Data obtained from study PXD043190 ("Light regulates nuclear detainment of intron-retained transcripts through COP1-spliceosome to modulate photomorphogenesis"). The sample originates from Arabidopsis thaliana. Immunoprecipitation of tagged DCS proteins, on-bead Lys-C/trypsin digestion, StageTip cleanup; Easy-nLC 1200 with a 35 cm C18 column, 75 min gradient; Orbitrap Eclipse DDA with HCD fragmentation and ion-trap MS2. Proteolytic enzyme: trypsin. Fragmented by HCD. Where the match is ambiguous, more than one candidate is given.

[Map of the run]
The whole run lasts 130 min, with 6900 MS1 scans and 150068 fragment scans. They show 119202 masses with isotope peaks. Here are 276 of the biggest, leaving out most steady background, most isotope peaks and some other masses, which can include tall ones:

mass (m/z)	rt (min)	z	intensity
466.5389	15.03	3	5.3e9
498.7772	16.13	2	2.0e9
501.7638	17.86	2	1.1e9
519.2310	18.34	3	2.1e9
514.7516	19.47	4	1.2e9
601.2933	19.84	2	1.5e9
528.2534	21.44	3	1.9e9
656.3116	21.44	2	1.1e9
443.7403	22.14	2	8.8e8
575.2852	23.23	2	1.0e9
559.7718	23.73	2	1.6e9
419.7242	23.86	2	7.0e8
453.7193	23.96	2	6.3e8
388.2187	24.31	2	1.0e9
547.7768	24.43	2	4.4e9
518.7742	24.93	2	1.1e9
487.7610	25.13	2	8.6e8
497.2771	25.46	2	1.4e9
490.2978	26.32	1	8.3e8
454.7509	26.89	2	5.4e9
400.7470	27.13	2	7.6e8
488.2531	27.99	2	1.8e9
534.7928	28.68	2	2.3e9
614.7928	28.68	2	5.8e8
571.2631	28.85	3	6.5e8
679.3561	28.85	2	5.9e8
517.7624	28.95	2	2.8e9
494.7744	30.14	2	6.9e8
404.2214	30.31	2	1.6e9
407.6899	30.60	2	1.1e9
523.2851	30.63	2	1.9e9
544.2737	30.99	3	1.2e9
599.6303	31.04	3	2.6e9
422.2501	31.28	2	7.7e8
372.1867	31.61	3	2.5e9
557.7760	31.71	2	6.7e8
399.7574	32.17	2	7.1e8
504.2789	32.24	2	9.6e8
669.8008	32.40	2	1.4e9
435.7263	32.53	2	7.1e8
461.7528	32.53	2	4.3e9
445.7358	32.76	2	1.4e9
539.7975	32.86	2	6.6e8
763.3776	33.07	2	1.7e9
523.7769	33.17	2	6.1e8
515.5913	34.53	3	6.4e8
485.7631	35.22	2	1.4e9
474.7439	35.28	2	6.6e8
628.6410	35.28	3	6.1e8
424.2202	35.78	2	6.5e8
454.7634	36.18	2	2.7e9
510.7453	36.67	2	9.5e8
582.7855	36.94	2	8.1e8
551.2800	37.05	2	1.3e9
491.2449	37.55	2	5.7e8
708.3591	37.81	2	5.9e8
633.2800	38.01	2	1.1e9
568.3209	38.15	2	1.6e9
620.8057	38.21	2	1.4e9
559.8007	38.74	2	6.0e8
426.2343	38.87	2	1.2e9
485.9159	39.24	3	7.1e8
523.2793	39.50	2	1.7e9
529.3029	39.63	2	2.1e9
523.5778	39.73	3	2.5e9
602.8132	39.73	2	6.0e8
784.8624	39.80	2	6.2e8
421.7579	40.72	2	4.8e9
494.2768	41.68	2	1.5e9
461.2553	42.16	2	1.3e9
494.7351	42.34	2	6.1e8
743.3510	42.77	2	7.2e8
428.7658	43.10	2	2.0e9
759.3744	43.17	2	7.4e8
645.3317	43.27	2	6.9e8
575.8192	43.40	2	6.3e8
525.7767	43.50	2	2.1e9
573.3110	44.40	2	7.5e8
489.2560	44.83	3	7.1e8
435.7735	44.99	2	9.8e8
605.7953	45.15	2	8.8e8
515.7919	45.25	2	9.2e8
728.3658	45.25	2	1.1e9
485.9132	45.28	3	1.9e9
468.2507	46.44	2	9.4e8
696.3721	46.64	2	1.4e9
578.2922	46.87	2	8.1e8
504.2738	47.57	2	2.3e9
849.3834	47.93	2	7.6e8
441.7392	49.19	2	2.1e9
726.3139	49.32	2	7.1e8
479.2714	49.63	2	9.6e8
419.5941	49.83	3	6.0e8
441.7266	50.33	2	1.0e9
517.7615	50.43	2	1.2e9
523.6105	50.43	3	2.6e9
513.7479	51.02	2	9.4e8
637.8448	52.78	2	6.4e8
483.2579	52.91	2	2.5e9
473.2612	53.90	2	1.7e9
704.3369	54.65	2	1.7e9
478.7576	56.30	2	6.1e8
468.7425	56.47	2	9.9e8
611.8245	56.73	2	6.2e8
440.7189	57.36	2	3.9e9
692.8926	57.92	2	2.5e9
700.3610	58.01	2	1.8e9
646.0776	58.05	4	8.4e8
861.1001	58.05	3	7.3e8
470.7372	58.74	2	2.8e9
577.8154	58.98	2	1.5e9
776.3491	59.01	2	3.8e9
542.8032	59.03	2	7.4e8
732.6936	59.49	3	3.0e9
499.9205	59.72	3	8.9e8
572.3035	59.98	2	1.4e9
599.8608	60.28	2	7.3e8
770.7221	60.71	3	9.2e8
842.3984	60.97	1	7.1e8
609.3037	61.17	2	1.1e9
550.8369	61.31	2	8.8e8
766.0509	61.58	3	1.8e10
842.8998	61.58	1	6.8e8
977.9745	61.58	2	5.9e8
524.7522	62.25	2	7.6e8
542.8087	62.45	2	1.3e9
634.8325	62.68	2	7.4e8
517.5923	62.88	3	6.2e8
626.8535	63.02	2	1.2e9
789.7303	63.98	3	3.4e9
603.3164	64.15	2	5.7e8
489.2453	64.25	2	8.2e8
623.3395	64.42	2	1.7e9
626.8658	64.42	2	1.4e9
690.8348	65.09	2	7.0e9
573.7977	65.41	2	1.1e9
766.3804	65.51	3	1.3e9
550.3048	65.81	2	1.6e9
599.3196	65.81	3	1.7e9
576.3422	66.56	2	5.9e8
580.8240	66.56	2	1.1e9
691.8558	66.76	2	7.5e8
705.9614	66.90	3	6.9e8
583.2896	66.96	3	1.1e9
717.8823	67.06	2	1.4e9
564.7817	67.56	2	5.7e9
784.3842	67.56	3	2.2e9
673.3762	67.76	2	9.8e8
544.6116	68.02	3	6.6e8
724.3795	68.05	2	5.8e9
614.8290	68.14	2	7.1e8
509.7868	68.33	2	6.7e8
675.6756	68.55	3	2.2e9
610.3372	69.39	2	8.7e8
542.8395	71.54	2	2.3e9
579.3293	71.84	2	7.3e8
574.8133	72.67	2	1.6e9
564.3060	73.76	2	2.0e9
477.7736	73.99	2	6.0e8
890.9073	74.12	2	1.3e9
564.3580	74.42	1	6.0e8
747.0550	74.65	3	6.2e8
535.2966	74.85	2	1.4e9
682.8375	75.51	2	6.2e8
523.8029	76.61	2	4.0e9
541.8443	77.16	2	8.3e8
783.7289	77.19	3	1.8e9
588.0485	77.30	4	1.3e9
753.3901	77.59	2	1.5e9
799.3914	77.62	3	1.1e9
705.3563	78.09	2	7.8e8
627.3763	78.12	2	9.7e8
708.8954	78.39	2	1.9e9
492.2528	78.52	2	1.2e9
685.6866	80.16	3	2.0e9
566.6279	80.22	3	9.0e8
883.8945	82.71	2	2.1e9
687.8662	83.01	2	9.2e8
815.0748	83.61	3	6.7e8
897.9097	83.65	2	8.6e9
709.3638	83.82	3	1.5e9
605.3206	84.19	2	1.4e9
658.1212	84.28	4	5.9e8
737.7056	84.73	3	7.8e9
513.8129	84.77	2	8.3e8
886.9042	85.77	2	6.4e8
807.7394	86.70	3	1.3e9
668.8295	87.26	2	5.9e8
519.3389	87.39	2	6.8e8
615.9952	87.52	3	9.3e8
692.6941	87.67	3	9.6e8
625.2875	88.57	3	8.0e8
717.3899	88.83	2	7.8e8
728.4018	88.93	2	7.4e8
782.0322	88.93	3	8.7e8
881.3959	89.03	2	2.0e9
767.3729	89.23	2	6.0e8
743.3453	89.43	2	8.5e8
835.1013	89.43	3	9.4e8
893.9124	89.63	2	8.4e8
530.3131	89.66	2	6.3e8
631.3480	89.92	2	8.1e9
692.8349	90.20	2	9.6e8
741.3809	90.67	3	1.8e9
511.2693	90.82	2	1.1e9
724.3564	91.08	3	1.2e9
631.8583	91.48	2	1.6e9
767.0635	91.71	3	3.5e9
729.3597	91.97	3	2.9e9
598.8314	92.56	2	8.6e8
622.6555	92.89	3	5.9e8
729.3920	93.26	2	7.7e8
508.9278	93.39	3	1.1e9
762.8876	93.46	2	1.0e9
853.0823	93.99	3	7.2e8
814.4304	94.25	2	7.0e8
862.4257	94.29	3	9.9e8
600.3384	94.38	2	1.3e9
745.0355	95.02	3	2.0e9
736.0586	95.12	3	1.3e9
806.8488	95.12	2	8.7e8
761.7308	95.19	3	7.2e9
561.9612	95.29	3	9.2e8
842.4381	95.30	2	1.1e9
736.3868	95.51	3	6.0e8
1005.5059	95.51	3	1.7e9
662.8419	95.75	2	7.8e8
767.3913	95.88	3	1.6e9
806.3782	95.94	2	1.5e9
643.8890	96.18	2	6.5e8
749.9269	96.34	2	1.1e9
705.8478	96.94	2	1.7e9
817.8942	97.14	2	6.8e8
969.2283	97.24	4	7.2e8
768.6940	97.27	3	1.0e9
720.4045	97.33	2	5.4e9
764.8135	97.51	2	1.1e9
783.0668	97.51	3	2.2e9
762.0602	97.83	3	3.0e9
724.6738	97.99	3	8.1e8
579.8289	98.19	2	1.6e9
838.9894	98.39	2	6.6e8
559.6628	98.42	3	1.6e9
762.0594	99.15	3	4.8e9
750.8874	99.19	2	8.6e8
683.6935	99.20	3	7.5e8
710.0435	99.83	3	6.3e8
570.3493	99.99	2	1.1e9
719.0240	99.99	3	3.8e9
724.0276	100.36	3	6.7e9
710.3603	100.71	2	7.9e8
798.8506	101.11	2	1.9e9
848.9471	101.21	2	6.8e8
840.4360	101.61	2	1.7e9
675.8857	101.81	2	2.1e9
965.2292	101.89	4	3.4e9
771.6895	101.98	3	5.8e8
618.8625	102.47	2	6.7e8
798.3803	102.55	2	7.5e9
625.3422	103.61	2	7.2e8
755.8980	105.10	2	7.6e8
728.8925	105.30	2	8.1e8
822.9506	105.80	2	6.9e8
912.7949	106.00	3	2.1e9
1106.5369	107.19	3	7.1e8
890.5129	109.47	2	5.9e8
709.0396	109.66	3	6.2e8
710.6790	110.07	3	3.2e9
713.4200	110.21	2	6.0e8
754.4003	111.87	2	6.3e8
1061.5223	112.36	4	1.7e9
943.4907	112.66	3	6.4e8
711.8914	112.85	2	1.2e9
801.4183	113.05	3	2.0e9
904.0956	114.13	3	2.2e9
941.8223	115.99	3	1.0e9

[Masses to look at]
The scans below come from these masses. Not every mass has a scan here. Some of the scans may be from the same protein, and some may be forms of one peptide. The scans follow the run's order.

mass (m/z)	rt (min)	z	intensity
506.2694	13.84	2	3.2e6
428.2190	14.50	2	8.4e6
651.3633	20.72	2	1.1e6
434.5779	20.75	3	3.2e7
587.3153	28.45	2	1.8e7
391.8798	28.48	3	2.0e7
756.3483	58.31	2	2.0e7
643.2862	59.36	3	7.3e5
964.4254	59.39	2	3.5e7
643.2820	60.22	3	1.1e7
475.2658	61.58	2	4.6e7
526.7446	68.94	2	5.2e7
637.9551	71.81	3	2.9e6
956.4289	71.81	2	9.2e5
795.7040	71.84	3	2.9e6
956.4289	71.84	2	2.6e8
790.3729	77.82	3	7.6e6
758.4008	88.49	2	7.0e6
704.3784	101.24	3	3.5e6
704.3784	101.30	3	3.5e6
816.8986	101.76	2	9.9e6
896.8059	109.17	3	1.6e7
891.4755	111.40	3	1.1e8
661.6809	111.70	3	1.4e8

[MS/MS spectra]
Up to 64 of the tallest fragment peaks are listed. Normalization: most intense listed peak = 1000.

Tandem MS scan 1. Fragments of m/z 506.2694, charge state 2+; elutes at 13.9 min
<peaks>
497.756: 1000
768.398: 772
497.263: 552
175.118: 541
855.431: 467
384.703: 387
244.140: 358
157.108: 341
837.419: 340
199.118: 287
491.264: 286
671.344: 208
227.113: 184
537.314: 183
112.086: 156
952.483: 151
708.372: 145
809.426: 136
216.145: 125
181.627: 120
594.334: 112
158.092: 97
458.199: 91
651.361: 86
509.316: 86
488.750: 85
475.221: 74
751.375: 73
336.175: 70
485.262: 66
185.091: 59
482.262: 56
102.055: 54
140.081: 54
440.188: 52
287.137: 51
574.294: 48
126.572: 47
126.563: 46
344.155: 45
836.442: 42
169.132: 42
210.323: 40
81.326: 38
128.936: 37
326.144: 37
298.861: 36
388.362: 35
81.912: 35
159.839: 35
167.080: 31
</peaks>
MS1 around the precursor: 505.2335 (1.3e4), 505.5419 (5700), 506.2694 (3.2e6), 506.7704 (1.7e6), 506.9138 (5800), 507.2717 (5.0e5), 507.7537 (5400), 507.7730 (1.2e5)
What each peak is: 175.12 is y1; 475.22 is y5; 574.29 is y6; 671.34 is y7; 336.18 is y7++; 768.40 is y8; 384.70 is y8++; 855.43 is y9; 244.14 is b2; 537.31 is b5; 594.33 is b6; 651.36 is b7; 708.37 is b8; 837.42 is b9; 157.11 is y1-H2O; 158.09 is y1-NH3; 287.14 is y2-NH3; 344.16 is y3-NH3; 458.20 is y5-NH3; 751.38 is y8-NH3; 227.11 is b2-NH3; 216.15 is a2; 509.32 is a5; 809.43 is a9; 497.26 is prec-H2O++; 497.76 is prec-NH3++; 167.08 is SP-H2O internal; 185.09 is SP internal; 102.06 is immonium E; 112.09 is immonium R-NH3
Matches:
- RSPPVGGGER, 0.99
Protein: 110 kDa U5 small nuclear ribonucleoprotein component CLO (CLO, Q9LNC5)

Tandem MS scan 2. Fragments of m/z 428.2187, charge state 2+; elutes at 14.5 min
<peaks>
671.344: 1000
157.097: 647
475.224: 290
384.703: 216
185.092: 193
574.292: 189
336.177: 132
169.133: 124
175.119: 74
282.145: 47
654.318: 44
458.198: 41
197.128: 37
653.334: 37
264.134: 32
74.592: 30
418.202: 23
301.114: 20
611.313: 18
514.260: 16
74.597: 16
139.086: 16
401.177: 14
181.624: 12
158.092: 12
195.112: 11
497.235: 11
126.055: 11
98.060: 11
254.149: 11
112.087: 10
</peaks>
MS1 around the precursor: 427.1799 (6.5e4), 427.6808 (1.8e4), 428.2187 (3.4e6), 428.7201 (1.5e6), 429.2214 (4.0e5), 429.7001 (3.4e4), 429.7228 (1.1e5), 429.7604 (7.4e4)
Against scan 1, the neutral mass is about 156.10 Da lighter. Recurring here: that scan's y1, y5, y6, y7, y7++ and y8++.
What each peak is: 175.12 is y1; 418.20 is y4; 475.22 is y5; 574.29 is y6; 671.34 is y7; 336.18 is y7++; 384.70 is y8++; 185.09 is b2; 282.15 is b3; 158.09 is y1-NH3; 401.18 is y4-NH3; 458.20 is y5-NH3; 653.33 is y7-H2O; 654.32 is y7-NH3; 264.13 is b3-H2O; 157.10 is a2; 254.15 is a3; 169.13 is PV-CO internal; 195.11 is PP internal; 197.13 is PV internal; 301.11 is GGGE internal; 497.24 is PVGGGE internal; 112.09 is immonium R-NH3
Matches:
- SPPVGGGER, 0.99
Protein: 110 kDa U5 small nuclear ribonucleoprotein component CLO (CLO, Q9LNC5) (or a close relative)

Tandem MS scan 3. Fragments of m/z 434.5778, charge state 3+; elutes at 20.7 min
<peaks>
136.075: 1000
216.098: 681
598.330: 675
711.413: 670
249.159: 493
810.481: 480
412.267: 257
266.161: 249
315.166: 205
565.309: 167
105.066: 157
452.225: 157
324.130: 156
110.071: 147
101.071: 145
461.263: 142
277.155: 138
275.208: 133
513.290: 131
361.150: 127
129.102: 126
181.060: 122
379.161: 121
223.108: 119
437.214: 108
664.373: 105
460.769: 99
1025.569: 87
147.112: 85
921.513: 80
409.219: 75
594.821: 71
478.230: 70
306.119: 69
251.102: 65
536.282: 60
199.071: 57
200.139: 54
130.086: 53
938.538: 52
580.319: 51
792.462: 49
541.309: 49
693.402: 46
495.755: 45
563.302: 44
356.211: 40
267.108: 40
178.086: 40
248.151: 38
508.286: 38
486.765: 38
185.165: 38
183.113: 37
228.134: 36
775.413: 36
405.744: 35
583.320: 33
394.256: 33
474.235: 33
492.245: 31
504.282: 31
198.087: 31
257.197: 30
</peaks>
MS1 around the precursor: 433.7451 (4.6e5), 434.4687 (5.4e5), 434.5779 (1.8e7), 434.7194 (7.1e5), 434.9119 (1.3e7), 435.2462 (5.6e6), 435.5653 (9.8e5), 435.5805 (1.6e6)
What each peak is: 147.11 is y1; 275.21 is y2; 412.27 is y3; 541.31 is y4; 598.33 is y5; 711.41 is y6; 356.21 is y6++; 810.48 is y7; 405.74 is y7++; 938.54 is y8; 1025.57 is y9; 513.29 is y9++; 594.82 is y10++; 277.16 is b2; 492.25 is b4; 129.10 is y1-H2O; 130.09 is y1-NH3; 257.20 is y2-H2O; 394.26 is y3-H2O; 580.32 is y5-H2O; 693.40 is y6-H2O; 921.51 is y8-NH3; 460.77 is y8-H2O++; 461.26 is y8-NH3++; 504.28 is y9-H2O++; 474.24 is b4-H2O; 249.16 is a2; 198.09 is SQ-H2O internal; 200.14 is QV-CO internal; 216.10 is SQ internal; 223.11 is YS-CO internal; 228.13 is QV internal; 251.10 is YS internal; 266.16 is HK internal; 267.11 is EH internal; 306.12 is GEH-H2O internal; 315.17 is SQV internal; 324.13 is GEH internal; 361.15 is YSQ-H2O internal; 379.16 is YSQ internal; 437.21 is IGEH internal; 452.23 is GEHK internal; 478.23 is YSQV internal; 101.07 is immonium Q; 110.07 is immonium H; 136.08 is immonium Y
Matches:
- IYSQVIGEHKK, 0.99
Protein: 110 kDa U5 small nuclear ribonucleoprotein component CLO (CLO, Q9LNC5) (or a close relative)

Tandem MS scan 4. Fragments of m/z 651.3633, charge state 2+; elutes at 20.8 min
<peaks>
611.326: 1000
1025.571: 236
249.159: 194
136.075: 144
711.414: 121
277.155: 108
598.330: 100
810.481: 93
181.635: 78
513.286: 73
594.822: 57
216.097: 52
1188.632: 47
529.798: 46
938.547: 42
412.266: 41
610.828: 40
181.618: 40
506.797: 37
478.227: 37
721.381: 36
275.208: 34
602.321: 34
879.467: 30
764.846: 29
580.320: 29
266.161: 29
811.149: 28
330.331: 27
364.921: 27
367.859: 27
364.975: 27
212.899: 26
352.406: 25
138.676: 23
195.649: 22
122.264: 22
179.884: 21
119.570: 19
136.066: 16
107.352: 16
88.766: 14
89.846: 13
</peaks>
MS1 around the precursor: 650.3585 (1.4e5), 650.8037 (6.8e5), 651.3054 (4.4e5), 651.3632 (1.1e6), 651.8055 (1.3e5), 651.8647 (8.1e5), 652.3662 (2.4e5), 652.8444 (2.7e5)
The same neutral mass as scan 3, at another charge and at about the same time. Recurring here: that scan's y3, y5, y6, y7, y8, y9, y9++ and y10++.
What each peak is: 275.21 is y2; 412.27 is y3; 598.33 is y5; 711.41 is y6; 810.48 is y7; 938.55 is y8; 1025.57 is y9; 513.29 is y9++; 1188.63 is y10; 594.82 is y10++; 277.16 is b2; 580.32 is y5-H2O; 249.16 is a2; 216.10 is SQ internal; 266.16 is HK internal; 478.23 is YSQV internal; 136.08 is immonium Y
Matches:
- IYSQVIGEHKK, 0.99
Protein: 110 kDa U5 small nuclear ribonucleoprotein component CLO (CLO, Q9LNC5) (or a close relative)

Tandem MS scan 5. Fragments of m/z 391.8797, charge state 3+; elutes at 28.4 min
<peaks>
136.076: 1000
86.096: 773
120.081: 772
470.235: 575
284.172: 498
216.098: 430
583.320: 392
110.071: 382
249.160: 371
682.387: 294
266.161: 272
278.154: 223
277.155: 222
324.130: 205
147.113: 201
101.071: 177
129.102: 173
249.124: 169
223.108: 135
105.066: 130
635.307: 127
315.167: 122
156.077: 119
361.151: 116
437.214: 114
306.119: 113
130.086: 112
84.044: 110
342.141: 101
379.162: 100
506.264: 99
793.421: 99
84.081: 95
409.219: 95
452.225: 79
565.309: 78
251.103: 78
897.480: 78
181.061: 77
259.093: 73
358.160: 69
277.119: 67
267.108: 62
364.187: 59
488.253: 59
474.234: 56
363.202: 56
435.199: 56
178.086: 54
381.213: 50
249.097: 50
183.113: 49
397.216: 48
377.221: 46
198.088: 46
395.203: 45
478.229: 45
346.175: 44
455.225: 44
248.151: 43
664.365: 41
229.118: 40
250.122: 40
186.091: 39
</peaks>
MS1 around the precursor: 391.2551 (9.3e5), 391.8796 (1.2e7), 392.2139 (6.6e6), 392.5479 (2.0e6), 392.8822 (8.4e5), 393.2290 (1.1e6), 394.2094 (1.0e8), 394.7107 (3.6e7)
Relative to scan 3, the neutral mass is about 128.09 Da lighter. The peaks in common include that scan's b2 and y1. Shifted by that mass: scan 3's y3 to 284.17 (y2 here), y5 to 470.24 (y4 here), y6 to 583.32 (y5 here), y7 to 682.39 (y6 here), y9 to 897.48 (y8 here).
What each peak is: 147.11 is y1; 284.17 is y2; 470.24 is y4; 583.32 is y5; 682.39 is y6; 897.48 is y8; 277.16 is b2; 364.19 is b3; 129.10 is y1-H2O; 130.09 is y1-NH3; 266.16 is y2-H2O; 395.20 is y3-H2O; 452.23 is y4-H2O; 565.31 is y5-H2O; 793.42 is y7-NH3; 397.22 is y7-NH3++; 346.18 is b3-H2O; 474.23 is b4-H2O; 249.16 is a2; 198.09 is SQ-H2O internal; 216.10 is SQ internal; 223.11 is YS-CO internal; 249.10 is EH-H2O internal; 251.10 is YS internal; 267.11 is EH internal; 306.12 is GEH-H2O internal; 315.17 is SQV internal; 324.13 is GEH internal; 361.15 is YSQ-H2O internal; 379.16 is YSQ internal; 437.21 is IGEH internal; 478.23 is YSQV internal; 84.04 is immonium E-H2O; 84.08 is immonium K-NH3; 86.10 is immonium L/I; 101.07 is immonium Q; 110.07 is immonium H; 136.08 is immonium Y
Matches:
- IYSQVIGEHK, 0.99
Protein: 110 kDa U5 small nuclear ribonucleoprotein component CLO (CLO, Q9LNC5) (or a close relative)

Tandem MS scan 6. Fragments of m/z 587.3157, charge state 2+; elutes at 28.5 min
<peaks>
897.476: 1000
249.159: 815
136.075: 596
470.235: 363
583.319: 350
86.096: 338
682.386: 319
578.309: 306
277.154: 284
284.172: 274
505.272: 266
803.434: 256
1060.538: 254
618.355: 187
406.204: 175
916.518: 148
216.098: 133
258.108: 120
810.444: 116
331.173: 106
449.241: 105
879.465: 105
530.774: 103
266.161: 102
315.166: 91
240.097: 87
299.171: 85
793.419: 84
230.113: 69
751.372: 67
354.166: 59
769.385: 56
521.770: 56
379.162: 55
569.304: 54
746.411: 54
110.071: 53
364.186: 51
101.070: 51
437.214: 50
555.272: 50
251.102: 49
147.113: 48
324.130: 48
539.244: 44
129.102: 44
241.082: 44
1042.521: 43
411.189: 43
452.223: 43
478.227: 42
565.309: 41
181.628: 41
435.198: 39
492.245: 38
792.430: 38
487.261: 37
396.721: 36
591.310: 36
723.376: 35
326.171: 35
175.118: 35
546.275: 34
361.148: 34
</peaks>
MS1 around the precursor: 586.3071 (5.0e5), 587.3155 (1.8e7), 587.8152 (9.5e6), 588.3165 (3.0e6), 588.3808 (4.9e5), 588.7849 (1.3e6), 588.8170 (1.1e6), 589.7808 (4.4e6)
The same neutral mass as scan 5, at another charge and at about the same time. Recurring here: scan 5's b2, b3, y1, y2, y4, y5, y6 and y8.
What each peak is: 147.11 is y1; 284.17 is y2; 470.24 is y4; 583.32 is y5; 682.39 is y6; 810.44 is y7; 897.48 is y8; 449.24 is y8++; 1060.54 is y9; 530.77 is y9++; 277.15 is b2; 364.19 is b3; 492.25 is b4; 591.31 is b5; 129.10 is y1-H2O; 266.16 is y2-H2O; 452.22 is y4-H2O; 565.31 is y5-H2O; 792.43 is y7-H2O; 793.42 is y7-NH3; 396.72 is y7-H2O++; 879.47 is y8-H2O; 1042.52 is y9-H2O; 521.77 is y9-H2O++; 249.16 is a2; 578.31 is prec-H2O++; 216.10 is SQ internal; 251.10 is YS internal; 315.17 is SQV internal; 324.13 is GEH internal; 361.15 is YSQ-H2O internal; 379.16 is YSQ internal; 437.21 is IGEH internal; 478.23 is YSQV internal; 86.10 is immonium L/I; 101.07 is immonium Q; 110.07 is immonium H; 136.08 is immonium Y
Matches:
- IYSQVIGEHK, 0.99
Protein: 110 kDa U5 small nuclear ribonucleoprotein component CLO (CLO, Q9LNC5) (or a close relative)

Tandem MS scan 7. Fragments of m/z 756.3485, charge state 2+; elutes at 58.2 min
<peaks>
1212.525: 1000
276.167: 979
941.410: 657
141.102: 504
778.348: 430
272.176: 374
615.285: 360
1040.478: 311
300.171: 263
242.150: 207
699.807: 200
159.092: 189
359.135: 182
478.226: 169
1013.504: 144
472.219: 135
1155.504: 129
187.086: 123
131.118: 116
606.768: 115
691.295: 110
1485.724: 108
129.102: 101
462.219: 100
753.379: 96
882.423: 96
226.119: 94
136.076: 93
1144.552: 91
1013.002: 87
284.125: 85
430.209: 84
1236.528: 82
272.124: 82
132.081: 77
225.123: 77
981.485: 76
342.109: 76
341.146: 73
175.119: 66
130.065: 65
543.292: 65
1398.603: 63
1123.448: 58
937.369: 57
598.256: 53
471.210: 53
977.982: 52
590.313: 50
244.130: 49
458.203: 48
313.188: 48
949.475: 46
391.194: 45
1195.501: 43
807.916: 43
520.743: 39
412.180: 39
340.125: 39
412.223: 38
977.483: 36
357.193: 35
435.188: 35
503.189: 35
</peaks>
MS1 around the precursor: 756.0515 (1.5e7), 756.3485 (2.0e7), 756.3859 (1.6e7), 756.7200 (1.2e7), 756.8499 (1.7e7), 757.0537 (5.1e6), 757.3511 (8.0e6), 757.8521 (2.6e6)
What each peak is: 175.12 is y1; 276.17 is y2; 391.19 is y3; 478.23 is y4; 615.29 is y5; 778.35 is y6; 941.41 is y7; 471.21 is y7++; 1040.48 is y8; 520.74 is y8++; 1155.50 is y9; 1212.53 is y10; 606.77 is y10++; 1398.60 is y11; 699.81 is y11++; 300.17 is b2; 357.19 is b3; 472.22 is b4; 1236.53 is b10; 598.26 is y5-NH3; 1195.50 is y10-NH3; 691.30 is y11-NH3++; 272.18 is a2; 272.12 is GDV internal; 340.13 is HSD internal; 359.14 is WGD internal; 435.19 is GDVY internal; 458.20 is WGDV internal; 503.19 is YHSD internal; 136.08 is immonium Y; 159.09 is immonium W
Matches:
- LWGDVYYHSDTR, 0.99
Protein: 110 kDa U5 small nuclear ribonucleoprotein component CLO (CLO, Q9LNC5)
Further peaks fit a co-eluting peptide: IQAGPADKPMIYVEYKGEEK, charge 3, m/z 756.05; its peaks: 242.15 is b2; 313.19 is b3; 462.22 is y4; 590.31 is y5; 753.38 is y6; 882.42 is y7; 981.49 is y8; 1144.55 is y9; 1485.72 is y12

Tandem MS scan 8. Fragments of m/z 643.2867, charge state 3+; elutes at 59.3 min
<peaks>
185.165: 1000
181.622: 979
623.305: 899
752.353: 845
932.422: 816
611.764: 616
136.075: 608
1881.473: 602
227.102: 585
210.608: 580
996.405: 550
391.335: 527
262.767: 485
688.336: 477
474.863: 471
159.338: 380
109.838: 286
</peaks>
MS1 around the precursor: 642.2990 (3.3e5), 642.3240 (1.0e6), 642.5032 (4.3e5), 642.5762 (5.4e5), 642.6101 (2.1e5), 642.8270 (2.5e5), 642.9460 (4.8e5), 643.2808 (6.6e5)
What each peak is: 623.31 is y5; 752.35 is y6; 996.41 is y8; 611.76 is y10++; 932.42 is b9; 688.34 is b7-H2O; 185.17 is a2; 227.10 is PE internal; 136.08 is immonium Y
Matches:
- VLGEGYSPEDEEDM[+15.9949]TIK, 0.90
Protein: 110 kDa U5 small nuclear ribonucleoprotein component CLO (CLO, Q9LNC5) (or a close relative)

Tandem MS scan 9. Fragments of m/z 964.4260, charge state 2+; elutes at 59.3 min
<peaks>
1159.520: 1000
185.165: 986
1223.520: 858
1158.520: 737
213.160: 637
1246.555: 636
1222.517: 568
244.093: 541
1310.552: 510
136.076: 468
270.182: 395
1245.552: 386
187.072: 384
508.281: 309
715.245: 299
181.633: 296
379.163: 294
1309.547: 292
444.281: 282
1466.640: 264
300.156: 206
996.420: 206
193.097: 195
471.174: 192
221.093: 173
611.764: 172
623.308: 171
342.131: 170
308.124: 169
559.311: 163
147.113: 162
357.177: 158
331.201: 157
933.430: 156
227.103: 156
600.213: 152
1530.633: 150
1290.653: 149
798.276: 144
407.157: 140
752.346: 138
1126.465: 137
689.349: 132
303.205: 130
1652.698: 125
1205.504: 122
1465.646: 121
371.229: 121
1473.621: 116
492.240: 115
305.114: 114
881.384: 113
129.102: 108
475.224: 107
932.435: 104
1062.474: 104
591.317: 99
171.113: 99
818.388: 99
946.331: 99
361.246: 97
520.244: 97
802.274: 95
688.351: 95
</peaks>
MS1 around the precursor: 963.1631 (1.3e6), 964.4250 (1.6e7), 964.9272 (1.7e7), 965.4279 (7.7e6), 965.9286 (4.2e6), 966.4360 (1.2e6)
Same neutral mass as scan 8, in a different charge state and at about the same time. Recurring here: that scan's b9, y5, y6, y8 and y10++.
What each peak is: 147.11 is y1; 361.25 is y3; 508.28 is y4; 623.31 is y5; 752.35 is y6; 996.42 is y8; 1222.52 is y10; 611.76 is y10++; 1309.55 is y11; 213.16 is b2; 270.18 is b3; 932.44 is b9; 129.10 is y1-H2O; 444.28 is y4-CH4SO; 559.31 is y5-CH4SO; 688.35 is y6-CH4SO; 1158.52 is y10-CH4SO; 1245.55 is y11-CH4SO; 185.17 is a2; 244.09 is GEG internal; 300.16 is LGE internal; 308.12 is GYS internal; 342.13 is PED internal; 357.18 is LGEG internal; 407.16 is GEGY internal; 471.17 is PEDE internal; 600.21 is PEDEE internal; 715.25 is PEDEED internal; 136.08 is immonium Y; 1159.52 is y10-CH4SO isotope
Matches:
- VLGEGYSPEDEEDM[+15.9949]TIK, 0.99
Protein: 110 kDa U5 small nuclear ribonucleoprotein component CLO (CLO, Q9LNC5) (or a close relative)

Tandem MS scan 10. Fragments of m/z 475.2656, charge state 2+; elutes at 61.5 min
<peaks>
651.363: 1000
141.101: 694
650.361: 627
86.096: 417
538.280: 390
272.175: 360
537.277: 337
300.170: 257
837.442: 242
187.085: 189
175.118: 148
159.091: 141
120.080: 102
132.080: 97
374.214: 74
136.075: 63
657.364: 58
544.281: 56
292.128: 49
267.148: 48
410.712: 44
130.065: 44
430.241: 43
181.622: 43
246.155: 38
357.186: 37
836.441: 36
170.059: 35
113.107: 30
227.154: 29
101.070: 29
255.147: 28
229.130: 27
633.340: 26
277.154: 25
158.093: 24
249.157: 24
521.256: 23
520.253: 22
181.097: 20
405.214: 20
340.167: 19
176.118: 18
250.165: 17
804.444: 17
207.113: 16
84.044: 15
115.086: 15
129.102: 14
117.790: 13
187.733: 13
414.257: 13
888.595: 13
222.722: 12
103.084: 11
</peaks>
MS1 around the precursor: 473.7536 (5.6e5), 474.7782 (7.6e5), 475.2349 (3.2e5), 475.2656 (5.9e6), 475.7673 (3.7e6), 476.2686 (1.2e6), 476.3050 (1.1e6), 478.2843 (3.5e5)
What each peak is: 175.12 is y1; 246.16 is y2; 374.21 is y3; 537.28 is y4; 650.36 is y5; 836.44 is y6; 300.17 is b2; 158.09 is y1-NH3; 229.13 is y2-NH3; 357.19 is y3-NH3; 520.25 is y4-NH3; 633.34 is y5-NH3; 272.18 is a2; 249.16 is IY-CO internal; 277.15 is IY internal; 292.13 is YQ internal; 405.21 is IYQ internal; 84.04 is immonium Q-NH3; 86.10 is immonium L/I; 101.07 is immonium Q; 136.08 is immonium Y; 159.09 is immonium W
Matches:
- LWIYQAR, 0.99
Protein: 110 kDa U5 small nuclear ribonucleoprotein component CLO (CLO, Q9LNC5) (or a close relative)

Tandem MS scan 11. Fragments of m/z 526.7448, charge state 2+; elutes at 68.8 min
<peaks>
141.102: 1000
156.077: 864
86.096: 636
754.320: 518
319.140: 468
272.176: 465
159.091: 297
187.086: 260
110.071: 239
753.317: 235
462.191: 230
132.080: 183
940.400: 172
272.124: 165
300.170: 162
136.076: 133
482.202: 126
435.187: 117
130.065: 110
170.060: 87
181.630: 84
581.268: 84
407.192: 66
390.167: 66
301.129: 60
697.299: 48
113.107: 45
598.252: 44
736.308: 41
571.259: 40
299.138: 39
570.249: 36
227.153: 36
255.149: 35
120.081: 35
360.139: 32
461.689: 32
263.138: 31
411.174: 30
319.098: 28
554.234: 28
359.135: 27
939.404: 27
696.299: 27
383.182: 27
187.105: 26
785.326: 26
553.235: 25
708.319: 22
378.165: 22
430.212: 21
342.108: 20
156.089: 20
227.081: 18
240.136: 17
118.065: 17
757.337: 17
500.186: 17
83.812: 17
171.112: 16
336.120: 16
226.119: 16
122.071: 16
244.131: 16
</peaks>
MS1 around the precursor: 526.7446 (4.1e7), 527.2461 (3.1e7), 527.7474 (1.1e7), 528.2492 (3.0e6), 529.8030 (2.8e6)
Compared with scan 7, this peptide measures about 459.21 Da lighter. Recurring here: that scan's b2. Moved by the same mass: that scan's y5 to 156.08 (y1 here), y6 to 319.14 (y2 here), y7 to 482.20 (y3 here), y8 to 581.27 (y4 here), y9 to 696.30 (y5 here).
What each peak is: 156.08 is y1; 319.14 is y2; 482.20 is y3; 581.27 is y4; 696.30 is y5; 753.32 is y6; 939.40 is y7; 300.17 is b2; 301.13 is y2-H2O; 272.18 is a2; 263.14 is VY internal; 272.12 is GDV internal; 359.14 is WGD internal; 378.17 is DVY internal; 435.19 is GDVY internal; 86.10 is immonium L/I; 110.07 is immonium H; 136.08 is immonium Y; 159.09 is immonium W
Matches:
- LWGDVYYH, 0.99
Protein: 110 kDa U5 small nuclear ribonucleoprotein component CLO (CLO, Q9LNC5) (or a close relative)

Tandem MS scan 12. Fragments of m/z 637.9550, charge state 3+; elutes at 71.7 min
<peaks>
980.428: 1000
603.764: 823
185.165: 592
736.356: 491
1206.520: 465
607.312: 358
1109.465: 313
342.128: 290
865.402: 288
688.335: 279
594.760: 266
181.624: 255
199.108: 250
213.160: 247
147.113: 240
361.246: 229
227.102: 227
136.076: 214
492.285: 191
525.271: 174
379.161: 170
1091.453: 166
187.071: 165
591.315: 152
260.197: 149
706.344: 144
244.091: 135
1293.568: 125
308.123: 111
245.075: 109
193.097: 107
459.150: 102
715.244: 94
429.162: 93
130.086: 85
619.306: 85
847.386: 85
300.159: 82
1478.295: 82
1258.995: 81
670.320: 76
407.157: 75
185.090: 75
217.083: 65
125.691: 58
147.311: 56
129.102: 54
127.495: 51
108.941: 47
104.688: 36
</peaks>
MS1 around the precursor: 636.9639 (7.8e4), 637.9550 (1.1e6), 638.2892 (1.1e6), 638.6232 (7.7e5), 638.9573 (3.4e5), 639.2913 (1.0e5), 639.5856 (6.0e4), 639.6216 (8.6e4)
Relative to scan 9, this peptide measures about 15.99 Da lighter. The peaks in common include that scan's b2, y1 and y3. Moved by the same mass: that scan's y4 to 492.29, y5 to 607.31, y6 to 736.36, y8 to 980.43, y10 to 1206.52.
What each peak is: 147.11 is y1; 260.20 is y2; 361.25 is y3; 492.29 is y4; 607.31 is y5; 736.36 is y6; 865.40 is y7; 980.43 is y8; 1109.47 is y9; 1206.52 is y10; 603.76 is y10++; 1293.57 is y11; 213.16 is b2; 619.31 is b6; 706.34 is b7; 129.10 is y1-H2O; 130.09 is y1-NH3; 847.39 is y7-H2O; 1091.45 is y9-H2O; 594.76 is y10-H2O++; 688.34 is b7-H2O; 185.17 is a2; 591.32 is a6; 185.09 is SP internal; 187.07 is GE internal; 199.11 is PE-CO internal; 217.08 is ED-CO internal; 227.10 is PE internal; 244.09 is GEG internal; 245.08 is ED internal; 308.12 is GYS internal; 342.13 is PED internal; 407.16 is GEGY internal; 429.16 is SPED internal; 715.24 is PEDEED internal; 136.08 is immonium Y
Matches:
- VLGEGYSPEDEEDMTIK, 0.99
Protein: 110 kDa U5 small nuclear ribonucleoprotein component CLO (CLO, Q9LNC5) (or a close relative)

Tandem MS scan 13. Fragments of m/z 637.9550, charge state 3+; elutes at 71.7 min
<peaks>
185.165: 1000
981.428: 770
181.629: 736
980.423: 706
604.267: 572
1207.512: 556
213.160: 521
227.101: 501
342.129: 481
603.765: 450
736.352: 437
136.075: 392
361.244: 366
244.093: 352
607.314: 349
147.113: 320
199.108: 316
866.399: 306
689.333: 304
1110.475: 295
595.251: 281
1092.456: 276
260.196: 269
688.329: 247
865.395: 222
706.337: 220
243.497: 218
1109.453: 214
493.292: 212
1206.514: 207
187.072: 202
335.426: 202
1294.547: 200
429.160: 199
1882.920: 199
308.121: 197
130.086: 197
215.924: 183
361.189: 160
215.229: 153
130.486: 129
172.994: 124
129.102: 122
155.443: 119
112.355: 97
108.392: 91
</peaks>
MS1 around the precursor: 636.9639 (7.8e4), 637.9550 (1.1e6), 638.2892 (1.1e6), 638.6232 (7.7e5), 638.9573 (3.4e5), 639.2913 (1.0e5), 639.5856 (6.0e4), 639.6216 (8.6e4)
The same precursor as scan 12 and at about the same time. The peaks in common include scan 12's y3, y5, y6, y7, y8, y9, y10 and y10++.
What each peak is: 147.11 is y1; 260.20 is y2; 361.24 is y3; 607.31 is y5; 736.35 is y6; 865.40 is y7; 980.42 is y8; 1109.45 is y9; 1206.51 is y10; 603.77 is y10++; 213.16 is b2; 706.34 is b7; 129.10 is y1-H2O; 130.09 is y1-NH3; 1092.46 is y9-NH3; 595.25 is y10-NH3++; 688.33 is b7-H2O; 185.17 is a2; 187.07 is GE internal; 199.11 is PE-CO internal; 227.10 is PE internal; 244.09 is GEG internal; 308.12 is GYS internal; 342.13 is PED internal; 429.16 is SPED internal; 136.08 is immonium Y; 604.27 is y10++ isotope; 981.43 is y8 isotope
Matches:
- VLGEGYSPEDEEDMTIK, 0.99
Protein: 110 kDa U5 small nuclear ribonucleoprotein component CLO (CLO, Q9LNC5) (or a close relative)

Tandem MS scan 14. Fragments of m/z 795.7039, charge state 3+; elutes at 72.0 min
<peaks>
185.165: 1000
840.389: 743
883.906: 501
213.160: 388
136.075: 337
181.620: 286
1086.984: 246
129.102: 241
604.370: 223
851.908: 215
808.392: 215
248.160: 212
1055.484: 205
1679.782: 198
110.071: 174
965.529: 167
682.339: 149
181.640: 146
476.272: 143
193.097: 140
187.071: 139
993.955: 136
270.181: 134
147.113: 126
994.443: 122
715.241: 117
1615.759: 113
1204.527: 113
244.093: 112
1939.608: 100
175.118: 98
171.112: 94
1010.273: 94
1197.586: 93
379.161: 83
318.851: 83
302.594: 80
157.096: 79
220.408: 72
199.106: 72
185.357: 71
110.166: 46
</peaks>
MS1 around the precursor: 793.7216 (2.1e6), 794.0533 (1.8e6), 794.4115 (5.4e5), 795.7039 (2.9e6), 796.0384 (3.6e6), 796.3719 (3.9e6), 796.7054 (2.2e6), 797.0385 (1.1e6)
Compared with scan 9, this peptide measures about 457.25 Da heavier. Recurring here: scan 9's b2, b3 and y1. Moved by the same mass, divided by the ion's charge: that scan's y4 to 965.53 (y8 here), y10 to 1679.78 (y14 here), y10++ to 840.39 (y14++ here).
What each peak is: 147.11 is y1; 248.16 is y2; 476.27 is y4; 604.37 is y5; 965.53 is y8; 1679.78 is y14; 840.39 is y14++; 883.91 is y15++; 993.96 is y17++; 1086.98 is y19++; 213.16 is b2; 270.18 is b3; 129.10 is y1-H2O; 808.39 is y14-CH4SO++; 851.91 is y15-CH4SO++; 185.17 is a2; 171.11 is LG internal; 187.07 is GE internal; 244.09 is GEG internal; 715.24 is PEDEED internal; 136.08 is immonium Y
Matches:
- VLGEGYSPEDEEDM[+15.9949]TIKEVTK, 0.99
Protein: 110 kDa U5 small nuclear ribonucleoprotein component CLO (CLO, Q9LNC5) (or a close relative)

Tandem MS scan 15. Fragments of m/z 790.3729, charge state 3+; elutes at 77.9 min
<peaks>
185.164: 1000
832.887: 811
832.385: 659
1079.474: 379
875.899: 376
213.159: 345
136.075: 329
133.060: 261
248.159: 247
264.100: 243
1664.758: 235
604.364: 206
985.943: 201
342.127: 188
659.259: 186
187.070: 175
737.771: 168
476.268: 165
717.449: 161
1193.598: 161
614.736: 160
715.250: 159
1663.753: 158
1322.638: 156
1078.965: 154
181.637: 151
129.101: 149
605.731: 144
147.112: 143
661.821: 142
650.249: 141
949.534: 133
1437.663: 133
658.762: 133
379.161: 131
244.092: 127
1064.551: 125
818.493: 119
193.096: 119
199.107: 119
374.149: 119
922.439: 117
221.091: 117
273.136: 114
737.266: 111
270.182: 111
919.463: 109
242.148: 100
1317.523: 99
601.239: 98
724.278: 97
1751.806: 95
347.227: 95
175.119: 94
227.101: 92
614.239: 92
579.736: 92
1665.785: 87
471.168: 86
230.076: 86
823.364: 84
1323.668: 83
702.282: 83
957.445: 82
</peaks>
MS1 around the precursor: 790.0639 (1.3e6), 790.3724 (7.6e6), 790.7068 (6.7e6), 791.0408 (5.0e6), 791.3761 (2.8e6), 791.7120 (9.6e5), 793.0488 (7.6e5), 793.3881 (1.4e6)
Against scan 14, the neutral mass is about 15.99 Da lighter. Recurring here: scan 14's b2, b3, y1, y2, y4 and y5. Shifted by that mass, divided by the ion's charge: scan 14's y8 to 949.53, y14 to 1663.75, y14++ to 832.39, y15++ to 875.90, y17++ to 985.94.
What each peak is: 147.11 is y1; 248.16 is y2; 347.23 is y3; 476.27 is y4; 604.36 is y5; 717.45 is y6; 818.49 is y7; 949.53 is y8; 1064.55 is y9; 1193.60 is y10; 1322.64 is y11; 661.82 is y11++; 1437.66 is y12; 1663.75 is y14; 832.39 is y14++; 875.90 is y15++; 985.94 is y17++; 1078.97 is y19++; 213.16 is b2; 270.18 is b3; 129.10 is y1-H2O; 185.16 is a2; 187.07 is GE internal; 193.10 is GY-CO internal; 199.11 is PE-CO internal; 221.09 is GY internal; 227.10 is PE internal; 244.09 is GEG internal; 342.13 is PED internal; 471.17 is PEDE internal; 136.08 is immonium Y; 832.89 is y14++ isotope; 1079.47 is y19++ isotope; 1664.76 is y14 isotope
Matches:
- VLGEGYSPEDEEDMTIKEVTK, 0.99
Protein: 110 kDa U5 small nuclear ribonucleoprotein component CLO (CLO, Q9LNC5) (or a close relative)

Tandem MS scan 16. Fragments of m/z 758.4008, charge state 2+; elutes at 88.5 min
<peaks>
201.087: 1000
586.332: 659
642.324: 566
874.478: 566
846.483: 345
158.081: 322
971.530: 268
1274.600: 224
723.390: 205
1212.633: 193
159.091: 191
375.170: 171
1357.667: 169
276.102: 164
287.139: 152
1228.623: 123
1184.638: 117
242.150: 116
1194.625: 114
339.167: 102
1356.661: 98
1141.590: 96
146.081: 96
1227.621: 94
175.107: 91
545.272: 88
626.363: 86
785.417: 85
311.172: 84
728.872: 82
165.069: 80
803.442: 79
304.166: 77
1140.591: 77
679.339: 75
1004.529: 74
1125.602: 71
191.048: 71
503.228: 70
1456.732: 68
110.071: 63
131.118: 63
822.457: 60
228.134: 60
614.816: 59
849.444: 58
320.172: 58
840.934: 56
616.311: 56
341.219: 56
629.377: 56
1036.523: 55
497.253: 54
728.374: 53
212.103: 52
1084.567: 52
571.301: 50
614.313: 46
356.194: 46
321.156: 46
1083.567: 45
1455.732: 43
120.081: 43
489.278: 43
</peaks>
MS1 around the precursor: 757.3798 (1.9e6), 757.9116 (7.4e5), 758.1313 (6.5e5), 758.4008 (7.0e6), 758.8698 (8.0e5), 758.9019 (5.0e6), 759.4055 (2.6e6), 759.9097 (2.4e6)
What each peak is: 304.17 is y2; 545.27 is y5; 642.32 is y6; 320.17 is b2; 629.38 is b5; 803.44 is b7; 874.48 is b8; 971.53 is b9; 1125.60 is b11; 1212.63 is b12; 1194.63 is b12-H2O; 846.48 is a8; 1184.64 is a12; 339.17 is PPGS internal; 159.09 is immonium W
Matches:
- YRIPVSSAPPGSWV, 0.99
Protein: 110 kDa U5 small nuclear ribonucleoprotein component CLO (CLO, Q9LNC5) (or a close relative)

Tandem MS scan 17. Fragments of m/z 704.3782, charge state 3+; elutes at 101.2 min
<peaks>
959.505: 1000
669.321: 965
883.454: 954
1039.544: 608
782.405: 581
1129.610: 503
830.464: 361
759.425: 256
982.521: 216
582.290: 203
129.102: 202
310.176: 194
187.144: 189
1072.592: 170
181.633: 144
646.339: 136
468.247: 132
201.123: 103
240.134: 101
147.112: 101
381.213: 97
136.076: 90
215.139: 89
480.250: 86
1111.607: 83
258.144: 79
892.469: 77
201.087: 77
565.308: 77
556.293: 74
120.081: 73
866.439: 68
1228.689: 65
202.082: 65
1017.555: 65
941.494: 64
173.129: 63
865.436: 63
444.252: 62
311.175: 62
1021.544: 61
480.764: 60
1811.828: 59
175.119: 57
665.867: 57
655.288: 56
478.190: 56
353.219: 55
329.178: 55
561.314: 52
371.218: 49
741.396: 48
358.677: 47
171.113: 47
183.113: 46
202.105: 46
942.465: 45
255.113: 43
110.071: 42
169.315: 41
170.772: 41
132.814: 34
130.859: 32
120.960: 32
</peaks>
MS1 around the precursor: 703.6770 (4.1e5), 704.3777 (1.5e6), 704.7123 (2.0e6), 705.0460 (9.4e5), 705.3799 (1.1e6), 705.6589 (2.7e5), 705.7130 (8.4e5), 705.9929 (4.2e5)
What each peak is: 147.11 is y1; 310.18 is y2; 381.21 is y3; 468.25 is y4; 582.29 is y5; 669.32 is y6; 782.41 is y7; 883.45 is y8; 982.52 is y9; 1039.54 is y10; 646.34 is b6; 759.43 is b7; 830.46 is b8; 959.51 is b9; 1072.59 is b10; 1129.61 is b11; 565.31 is b11++; 1228.69 is b12; 129.10 is y1-H2O; 865.44 is y8-H2O; 941.49 is b9-H2O; 1111.61 is b11-H2O; 892.47 is b18-H2O++; 171.11 is LG internal; 173.13 is VT-CO internal; 183.11 is VT-H2O internal; 187.14 is TL-CO internal; 201.09 is AE internal; 201.12 is VT internal; 202.08 is SN internal; 215.14 is TL internal; 240.13 is GVT-H2O internal; 258.14 is GVT internal; 136.08 is immonium Y; 866.44 is y8-H2O isotope
Matches:
- KSVETTLAELGVTLSNSAYK, 0.99
Protein: 110 kDa U5 small nuclear ribonucleoprotein component CLO (CLO, Q9LNC5) (or a close relative)

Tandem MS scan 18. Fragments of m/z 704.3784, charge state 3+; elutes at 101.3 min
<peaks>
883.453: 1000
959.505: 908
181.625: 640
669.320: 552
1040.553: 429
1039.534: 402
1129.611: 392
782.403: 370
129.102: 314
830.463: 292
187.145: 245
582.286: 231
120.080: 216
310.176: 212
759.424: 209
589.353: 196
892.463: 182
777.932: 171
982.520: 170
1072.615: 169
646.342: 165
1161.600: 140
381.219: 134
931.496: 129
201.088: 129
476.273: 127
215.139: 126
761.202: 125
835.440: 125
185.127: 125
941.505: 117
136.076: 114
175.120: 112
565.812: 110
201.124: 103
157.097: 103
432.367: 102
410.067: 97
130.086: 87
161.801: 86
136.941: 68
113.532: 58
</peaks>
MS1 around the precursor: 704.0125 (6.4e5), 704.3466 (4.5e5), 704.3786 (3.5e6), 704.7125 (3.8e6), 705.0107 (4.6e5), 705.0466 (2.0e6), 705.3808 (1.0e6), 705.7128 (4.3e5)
The same precursor as scan 17 and at about the same time. The peaks in common include scan 17's b11, y2, y5, y6, y7, y8, y9 and y10.
What each peak is: 310.18 is y2; 582.29 is y5; 669.32 is y6; 782.40 is y7; 883.45 is y8; 982.52 is y9; 1039.53 is y10; 646.34 is b6; 759.42 is b7; 830.46 is b8; 959.51 is b9; 1129.61 is b11; 129.10 is y1-H2O; 130.09 is y1-NH3; 157.10 is GV internal; 185.13 is LA internal; 187.15 is TL-CO internal; 201.09 is AE internal; 201.12 is VT internal; 215.14 is TL internal; 136.08 is immonium Y
Matches:
- KSVETTLAELGVTLSNSAYK, 0.99
Protein: 110 kDa U5 small nuclear ribonucleoprotein component CLO (CLO, Q9LNC5) (or a close relative)

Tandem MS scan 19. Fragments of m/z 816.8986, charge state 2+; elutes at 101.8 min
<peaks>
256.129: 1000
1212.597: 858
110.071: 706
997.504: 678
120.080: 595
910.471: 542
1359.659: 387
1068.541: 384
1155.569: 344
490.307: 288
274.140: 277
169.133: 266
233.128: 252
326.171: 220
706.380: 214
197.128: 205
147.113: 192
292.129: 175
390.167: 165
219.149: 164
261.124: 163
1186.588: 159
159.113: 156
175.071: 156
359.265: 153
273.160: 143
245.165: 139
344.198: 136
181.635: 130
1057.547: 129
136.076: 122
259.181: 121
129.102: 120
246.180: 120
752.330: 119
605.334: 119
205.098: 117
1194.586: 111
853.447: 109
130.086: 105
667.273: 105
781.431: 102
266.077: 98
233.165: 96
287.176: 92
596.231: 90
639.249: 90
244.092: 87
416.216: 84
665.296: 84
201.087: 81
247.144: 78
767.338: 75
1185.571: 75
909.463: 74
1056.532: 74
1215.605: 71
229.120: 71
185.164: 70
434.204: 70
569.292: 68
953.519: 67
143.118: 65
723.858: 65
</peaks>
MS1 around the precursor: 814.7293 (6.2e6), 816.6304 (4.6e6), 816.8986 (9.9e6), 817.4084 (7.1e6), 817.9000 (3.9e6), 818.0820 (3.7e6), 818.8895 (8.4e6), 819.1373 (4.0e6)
What each peak is: 147.11 is y1; 246.18 is y2; 359.27 is y3; 490.31 is y4; 605.33 is y5; 706.38 is y6; 853.45 is y7; 910.47 is y8; 997.50 is y9; 1068.54 is y10; 1155.57 is y11; 1212.60 is y12; 1359.66 is y13; 175.07 is b2; 274.14 is b3; 129.10 is y1-H2O; 130.09 is y1-NH3; 1194.59 is y12-H2O; 256.13 is b3-H2O; 205.10 is FG internal; 219.15 is VF-CO internal; 247.14 is VF internal; 292.13 is FGS internal; 344.20 is MLV internal; 120.08 is immonium F
Matches:
- SSVFGSASGFTDMLVK, 0.99
Protein: 110 kDa U5 small nuclear ribonucleoprotein component CLO (CLO, Q9LNC5) (or a close relative)

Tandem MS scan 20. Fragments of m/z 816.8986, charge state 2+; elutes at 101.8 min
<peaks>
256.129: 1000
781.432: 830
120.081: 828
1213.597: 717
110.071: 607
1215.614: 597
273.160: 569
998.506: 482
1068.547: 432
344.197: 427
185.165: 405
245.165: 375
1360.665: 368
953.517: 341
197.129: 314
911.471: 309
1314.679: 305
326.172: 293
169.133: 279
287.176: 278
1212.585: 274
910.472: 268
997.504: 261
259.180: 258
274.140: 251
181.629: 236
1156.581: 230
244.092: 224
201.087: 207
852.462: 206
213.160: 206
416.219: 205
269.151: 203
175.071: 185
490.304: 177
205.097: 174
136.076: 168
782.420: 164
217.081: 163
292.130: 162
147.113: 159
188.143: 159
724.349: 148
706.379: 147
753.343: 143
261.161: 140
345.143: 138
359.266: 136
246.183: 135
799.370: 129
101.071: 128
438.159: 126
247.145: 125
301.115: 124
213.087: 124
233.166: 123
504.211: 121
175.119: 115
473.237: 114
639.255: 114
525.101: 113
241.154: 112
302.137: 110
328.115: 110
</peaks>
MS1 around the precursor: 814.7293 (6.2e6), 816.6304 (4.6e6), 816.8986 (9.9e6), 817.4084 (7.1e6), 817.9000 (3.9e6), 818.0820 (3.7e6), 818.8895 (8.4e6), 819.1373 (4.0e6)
The same precursor as scan 19 and at about the same time. The peaks in common include scan 19's y2, y3, y4, y6, y8, y9, y10 and y12.
What each peak is: 147.11 is y1; 246.18 is y2; 359.27 is y3; 490.30 is y4; 706.38 is y6; 910.47 is y8; 997.50 is y9; 1068.55 is y10; 1212.59 is y12; 175.07 is b2; 274.14 is b3; 256.13 is b3-H2O; 292.13 is FGS internal; 120.08 is immonium F; 911.47 is y8 isotope
Matches:
- SSVFGSASGFTDMLVK, 0.99
Protein: 110 kDa U5 small nuclear ribonucleoprotein component CLO (CLO, Q9LNC5) (or a close relative)

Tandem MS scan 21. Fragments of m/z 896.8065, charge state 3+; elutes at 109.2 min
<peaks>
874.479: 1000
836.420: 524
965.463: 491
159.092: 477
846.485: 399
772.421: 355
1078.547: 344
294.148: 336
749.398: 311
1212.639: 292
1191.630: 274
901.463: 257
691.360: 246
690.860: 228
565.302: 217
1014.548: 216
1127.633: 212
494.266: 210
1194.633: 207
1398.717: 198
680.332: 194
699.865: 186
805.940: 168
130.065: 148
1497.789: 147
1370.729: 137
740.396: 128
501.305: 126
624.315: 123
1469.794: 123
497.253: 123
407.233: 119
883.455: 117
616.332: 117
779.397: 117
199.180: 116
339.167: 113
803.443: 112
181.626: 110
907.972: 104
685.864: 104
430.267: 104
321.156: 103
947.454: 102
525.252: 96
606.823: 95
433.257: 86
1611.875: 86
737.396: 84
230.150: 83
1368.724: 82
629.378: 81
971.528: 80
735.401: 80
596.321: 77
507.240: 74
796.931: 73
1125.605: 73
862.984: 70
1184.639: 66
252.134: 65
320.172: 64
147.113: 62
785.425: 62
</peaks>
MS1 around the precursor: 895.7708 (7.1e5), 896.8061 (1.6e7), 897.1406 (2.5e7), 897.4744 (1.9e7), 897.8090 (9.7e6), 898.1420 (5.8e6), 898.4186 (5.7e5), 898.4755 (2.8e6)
Relative to scan 16, the neutral mass is about 1172.61 Da heavier. Shared peaks include that scan's b2, b5, b7, b8, b9, b11 and b12.
What each peak is: 147.11 is y1; 294.15 is y2; 407.23 is y3; 494.27 is y4; 565.30 is y5; 680.33 is y6; 779.40 is y7; 836.42 is y8; 965.46 is y9; 1078.55 is y10; 1191.63 is y11; 596.32 is y11++; 907.97 is y17++; 320.17 is b2; 433.26 is b3; 629.38 is b5; 803.44 is b7; 874.48 is b8; 971.53 is b9; 1125.61 is b11; 1212.64 is b12; 606.82 is b12++; 1398.72 is b13; 699.87 is b13++; 1497.79 is b14; 749.40 is b14++; 805.94 is b15++; 230.15 is y2-CH4SO; 430.27 is y4-CH4SO; 501.31 is y5-CH4SO; 616.33 is y6-CH4SO; 772.42 is y8-CH4SO; 901.46 is y9-CH4SO; 947.45 is y9-H2O; 1014.55 is y10-CH4SO; 1127.63 is y11-CH4SO; 785.43 is b7-H2O; 1194.63 is b12-H2O; 690.86 is b13-H2O++; 740.40 is b14-H2O++; 796.93 is b15-H2O++; 846.49 is a8; 1184.64 is a12; 1370.73 is a13; 1469.79 is a14; 252.13 is PPG internal; 339.17 is PPGS internal; 624.32 is PPGSWV internal; 159.09 is immonium W; 691.36 is b13-H2O++ isotope
Matches:
- YRIPVSSAPPGSWVLIEGVDASIM[+15.9949]K, 0.99
Protein: 110 kDa U5 small nuclear ribonucleoprotein component CLO (CLO, Q9LNC5) (or a close relative)

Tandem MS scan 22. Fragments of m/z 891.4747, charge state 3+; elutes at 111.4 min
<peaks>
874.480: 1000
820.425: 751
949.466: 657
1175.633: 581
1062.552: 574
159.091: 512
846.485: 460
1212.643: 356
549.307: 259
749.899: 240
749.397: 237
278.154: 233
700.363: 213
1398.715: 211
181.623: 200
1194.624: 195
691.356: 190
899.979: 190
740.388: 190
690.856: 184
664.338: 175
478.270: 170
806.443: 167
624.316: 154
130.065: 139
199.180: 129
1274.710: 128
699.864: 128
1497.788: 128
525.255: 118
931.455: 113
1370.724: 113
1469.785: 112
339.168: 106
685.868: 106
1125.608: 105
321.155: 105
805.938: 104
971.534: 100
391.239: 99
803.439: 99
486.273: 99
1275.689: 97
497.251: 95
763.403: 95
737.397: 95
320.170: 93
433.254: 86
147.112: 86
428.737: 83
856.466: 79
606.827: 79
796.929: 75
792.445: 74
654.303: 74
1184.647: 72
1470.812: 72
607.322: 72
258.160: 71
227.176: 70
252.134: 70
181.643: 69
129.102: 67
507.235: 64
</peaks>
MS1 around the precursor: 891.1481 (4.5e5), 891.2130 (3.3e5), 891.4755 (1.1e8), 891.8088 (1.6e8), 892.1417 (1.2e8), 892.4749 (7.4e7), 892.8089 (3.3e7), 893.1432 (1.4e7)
Compared with scan 21, this peptide measures about 16.00 Da lighter. Recurring here: that scan's b12, b12++, b13, b13++, b14, b14++, b15++ and y1. Moved by the same mass: that scan's y2 to 278.15, y3 to 391.24, y4 to 478.27, y5 to 549.31, y6 to 664.34.
What each peak is: 147.11 is y1; 278.15 is y2; 391.24 is y3; 478.27 is y4; 549.31 is y5; 664.34 is y6; 763.40 is y7; 820.43 is y8; 949.47 is y9; 1062.55 is y10; 1175.63 is y11; 1274.71 is y12; 899.98 is y17++; 320.17 is b2; 433.25 is b3; 803.44 is b7; 874.48 is b8; 971.53 is b9; 486.27 is b9++; 1125.61 is b11; 1212.64 is b12; 606.83 is b12++; 1398.72 is b13; 699.86 is b13++; 1497.79 is b14; 749.40 is b14++; 805.94 is b15++; 129.10 is y1-H2O; 931.46 is y9-H2O; 856.47 is b8-H2O; 428.74 is b8-H2O++; 1194.62 is b12-H2O; 690.86 is b13-H2O++; 691.36 is b13-NH3++; 740.39 is b14-H2O++; 796.93 is b15-H2O++; 846.49 is a8; 1184.65 is a12; 1370.72 is a13; 1469.79 is a14; 199.18 is LI-CO internal; 227.18 is LI internal; 252.13 is PPG internal; 339.17 is PPGS internal; 624.32 is PPGSWV internal; 159.09 is immonium W; 700.36 is b13++ isotope; 749.90 is b14++ isotope; 806.44 is b15++ isotope
Matches:
- YRIPVSSAPPGSWVLIEGVDASIMK, 0.99
Protein: 110 kDa U5 small nuclear ribonucleoprotein component CLO (CLO, Q9LNC5) (or a close relative)

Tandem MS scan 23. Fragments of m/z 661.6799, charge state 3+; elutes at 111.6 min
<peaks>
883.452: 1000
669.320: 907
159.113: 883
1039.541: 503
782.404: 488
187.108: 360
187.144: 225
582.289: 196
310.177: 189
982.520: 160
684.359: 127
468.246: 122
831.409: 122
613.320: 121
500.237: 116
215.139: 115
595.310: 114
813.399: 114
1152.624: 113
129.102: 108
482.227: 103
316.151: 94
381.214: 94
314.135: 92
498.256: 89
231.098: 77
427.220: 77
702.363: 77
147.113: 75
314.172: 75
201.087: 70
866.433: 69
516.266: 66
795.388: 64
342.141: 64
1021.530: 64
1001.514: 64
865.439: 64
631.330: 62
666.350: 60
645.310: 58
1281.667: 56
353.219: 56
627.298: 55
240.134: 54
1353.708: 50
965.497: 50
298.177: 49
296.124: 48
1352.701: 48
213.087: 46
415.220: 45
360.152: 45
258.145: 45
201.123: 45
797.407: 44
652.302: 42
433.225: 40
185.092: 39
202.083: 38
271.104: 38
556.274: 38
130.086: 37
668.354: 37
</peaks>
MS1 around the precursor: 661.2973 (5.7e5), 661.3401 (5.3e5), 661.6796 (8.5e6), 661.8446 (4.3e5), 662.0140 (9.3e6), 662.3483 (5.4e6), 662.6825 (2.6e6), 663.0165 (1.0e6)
Against scan 17, this peptide measures about 128.09 Da lighter. Recurring here: scan 17's y3, y4, y5, y6, y7, y8, y9 and y10. Shifted by that mass: that scan's b7 to 631.33 (b6 here), b8 to 702.36 (b7 here), b9 to 831.41 (b8 here), b11 to 1001.51 (b10 here).
What each peak is: 147.11 is y1; 310.18 is y2; 381.21 is y3; 468.25 is y4; 582.29 is y5; 669.32 is y6; 782.40 is y7; 883.45 is y8; 982.52 is y9; 1039.54 is y10; 1152.62 is y11; 1281.67 is y12; 1352.70 is y13; 187.11 is b2; 316.15 is b3; 631.33 is b6; 702.36 is b7; 831.41 is b8; 1001.51 is b10; 129.10 is y1-H2O; 130.09 is y1-NH3; 865.44 is y8-H2O; 866.43 is y8-NH3; 433.23 is y8-H2O++; 965.50 is y9-NH3; 1021.53 is y10-H2O; 500.24 is b5-H2O; 613.32 is b6-H2O; 684.36 is b7-H2O; 813.40 is b8-H2O; 159.11 is a2; 187.14 is TL-CO internal; 201.09 is AE internal; 201.12 is VT internal; 202.08 is SN internal; 213.09 is ET-H2O internal; 215.14 is TL internal; 231.10 is ET internal; 240.13 is GVT-H2O internal; 258.15 is GVT internal; 314.17 is LAE internal; 360.15 is SNSA internal; 415.22 is TLAE internal; 1353.71 is y13 isotope
Matches:
- SVETTLAELGVTLSNSAYK, 0.99
Protein: 110 kDa U5 small nuclear ribonucleoprotein component CLO (CLO, Q9LNC5) (or a close relative)

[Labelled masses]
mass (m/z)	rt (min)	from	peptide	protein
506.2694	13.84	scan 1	RSPPVGGGER	CLO
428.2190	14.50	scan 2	SPPVGGGER	CLO (or a close relative)
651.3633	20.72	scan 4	IYSQVIGEHKK	CLO (or a close relative)
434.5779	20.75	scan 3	IYSQVIGEHKK	CLO (or a close relative)
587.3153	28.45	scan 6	IYSQVIGEHK	CLO (or a close relative)
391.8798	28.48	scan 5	IYSQVIGEHK	CLO (or a close relative)
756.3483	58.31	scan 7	LWGDVYYHSDTR	CLO
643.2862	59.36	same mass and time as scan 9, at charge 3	VLGEGYSPEDEEDM[+15.9949]TIK	CLO (or a close relative)
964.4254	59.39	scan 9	VLGEGYSPEDEEDM[+15.9949]TIK	CLO (or a close relative)
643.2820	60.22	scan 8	VLGEGYSPEDEEDM[+15.9949]TIK	CLO (or a close relative)
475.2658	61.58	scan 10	LWIYQAR	CLO (or a close relative)
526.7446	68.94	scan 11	LWGDVYYH	CLO (or a close relative)
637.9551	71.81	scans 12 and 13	VLGEGYSPEDEEDMTIK	CLO (or a close relative)
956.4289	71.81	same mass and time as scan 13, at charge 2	VLGEGYSPEDEEDMTIK	CLO (or a close relative)
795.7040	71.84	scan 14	VLGEGYSPEDEEDM[+15.9949]TIKEVTK	CLO (or a close relative)
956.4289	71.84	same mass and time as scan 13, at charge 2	VLGEGYSPEDEEDMTIK	CLO (or a close relative)
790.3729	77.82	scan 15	VLGEGYSPEDEEDMTIKEVTK	CLO (or a close relative)
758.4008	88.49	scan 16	YRIPVSSAPPGSWV	CLO (or a close relative)
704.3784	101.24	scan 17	KSVETTLAELGVTLSNSAYK	CLO (or a close relative)
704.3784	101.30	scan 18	KSVETTLAELGVTLSNSAYK	CLO (or a close relative)
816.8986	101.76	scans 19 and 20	SSVFGSASGFTDMLVK	CLO (or a close relative)
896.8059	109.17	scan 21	YRIPVSSAPPGSWVLIEGVDASIM[+15.9949]K	CLO (or a close relative)
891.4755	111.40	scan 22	YRIPVSSAPPGSWVLIEGVDASIMK	CLO (or a close relative)
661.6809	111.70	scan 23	SVETTLAELGVTLSNSAYK	CLO (or a close relative)

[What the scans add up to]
- Scans 1, 2, 3, 4, 5, 6, 7, 8, 9, 10, 11, 12, 13, 14, 15, 16, 17, 18, 19, 20, 21, 22 and 23: 14 peptides of 110 kDa U5 small nuclear ribonucleoprotein component CLO (CLO, Q9LNC5). These scans cover residues 357-368, 372-381, 394-423, 435-450 and 523-575 of its 987 residues. 12 of the peptides could also come from a close relative.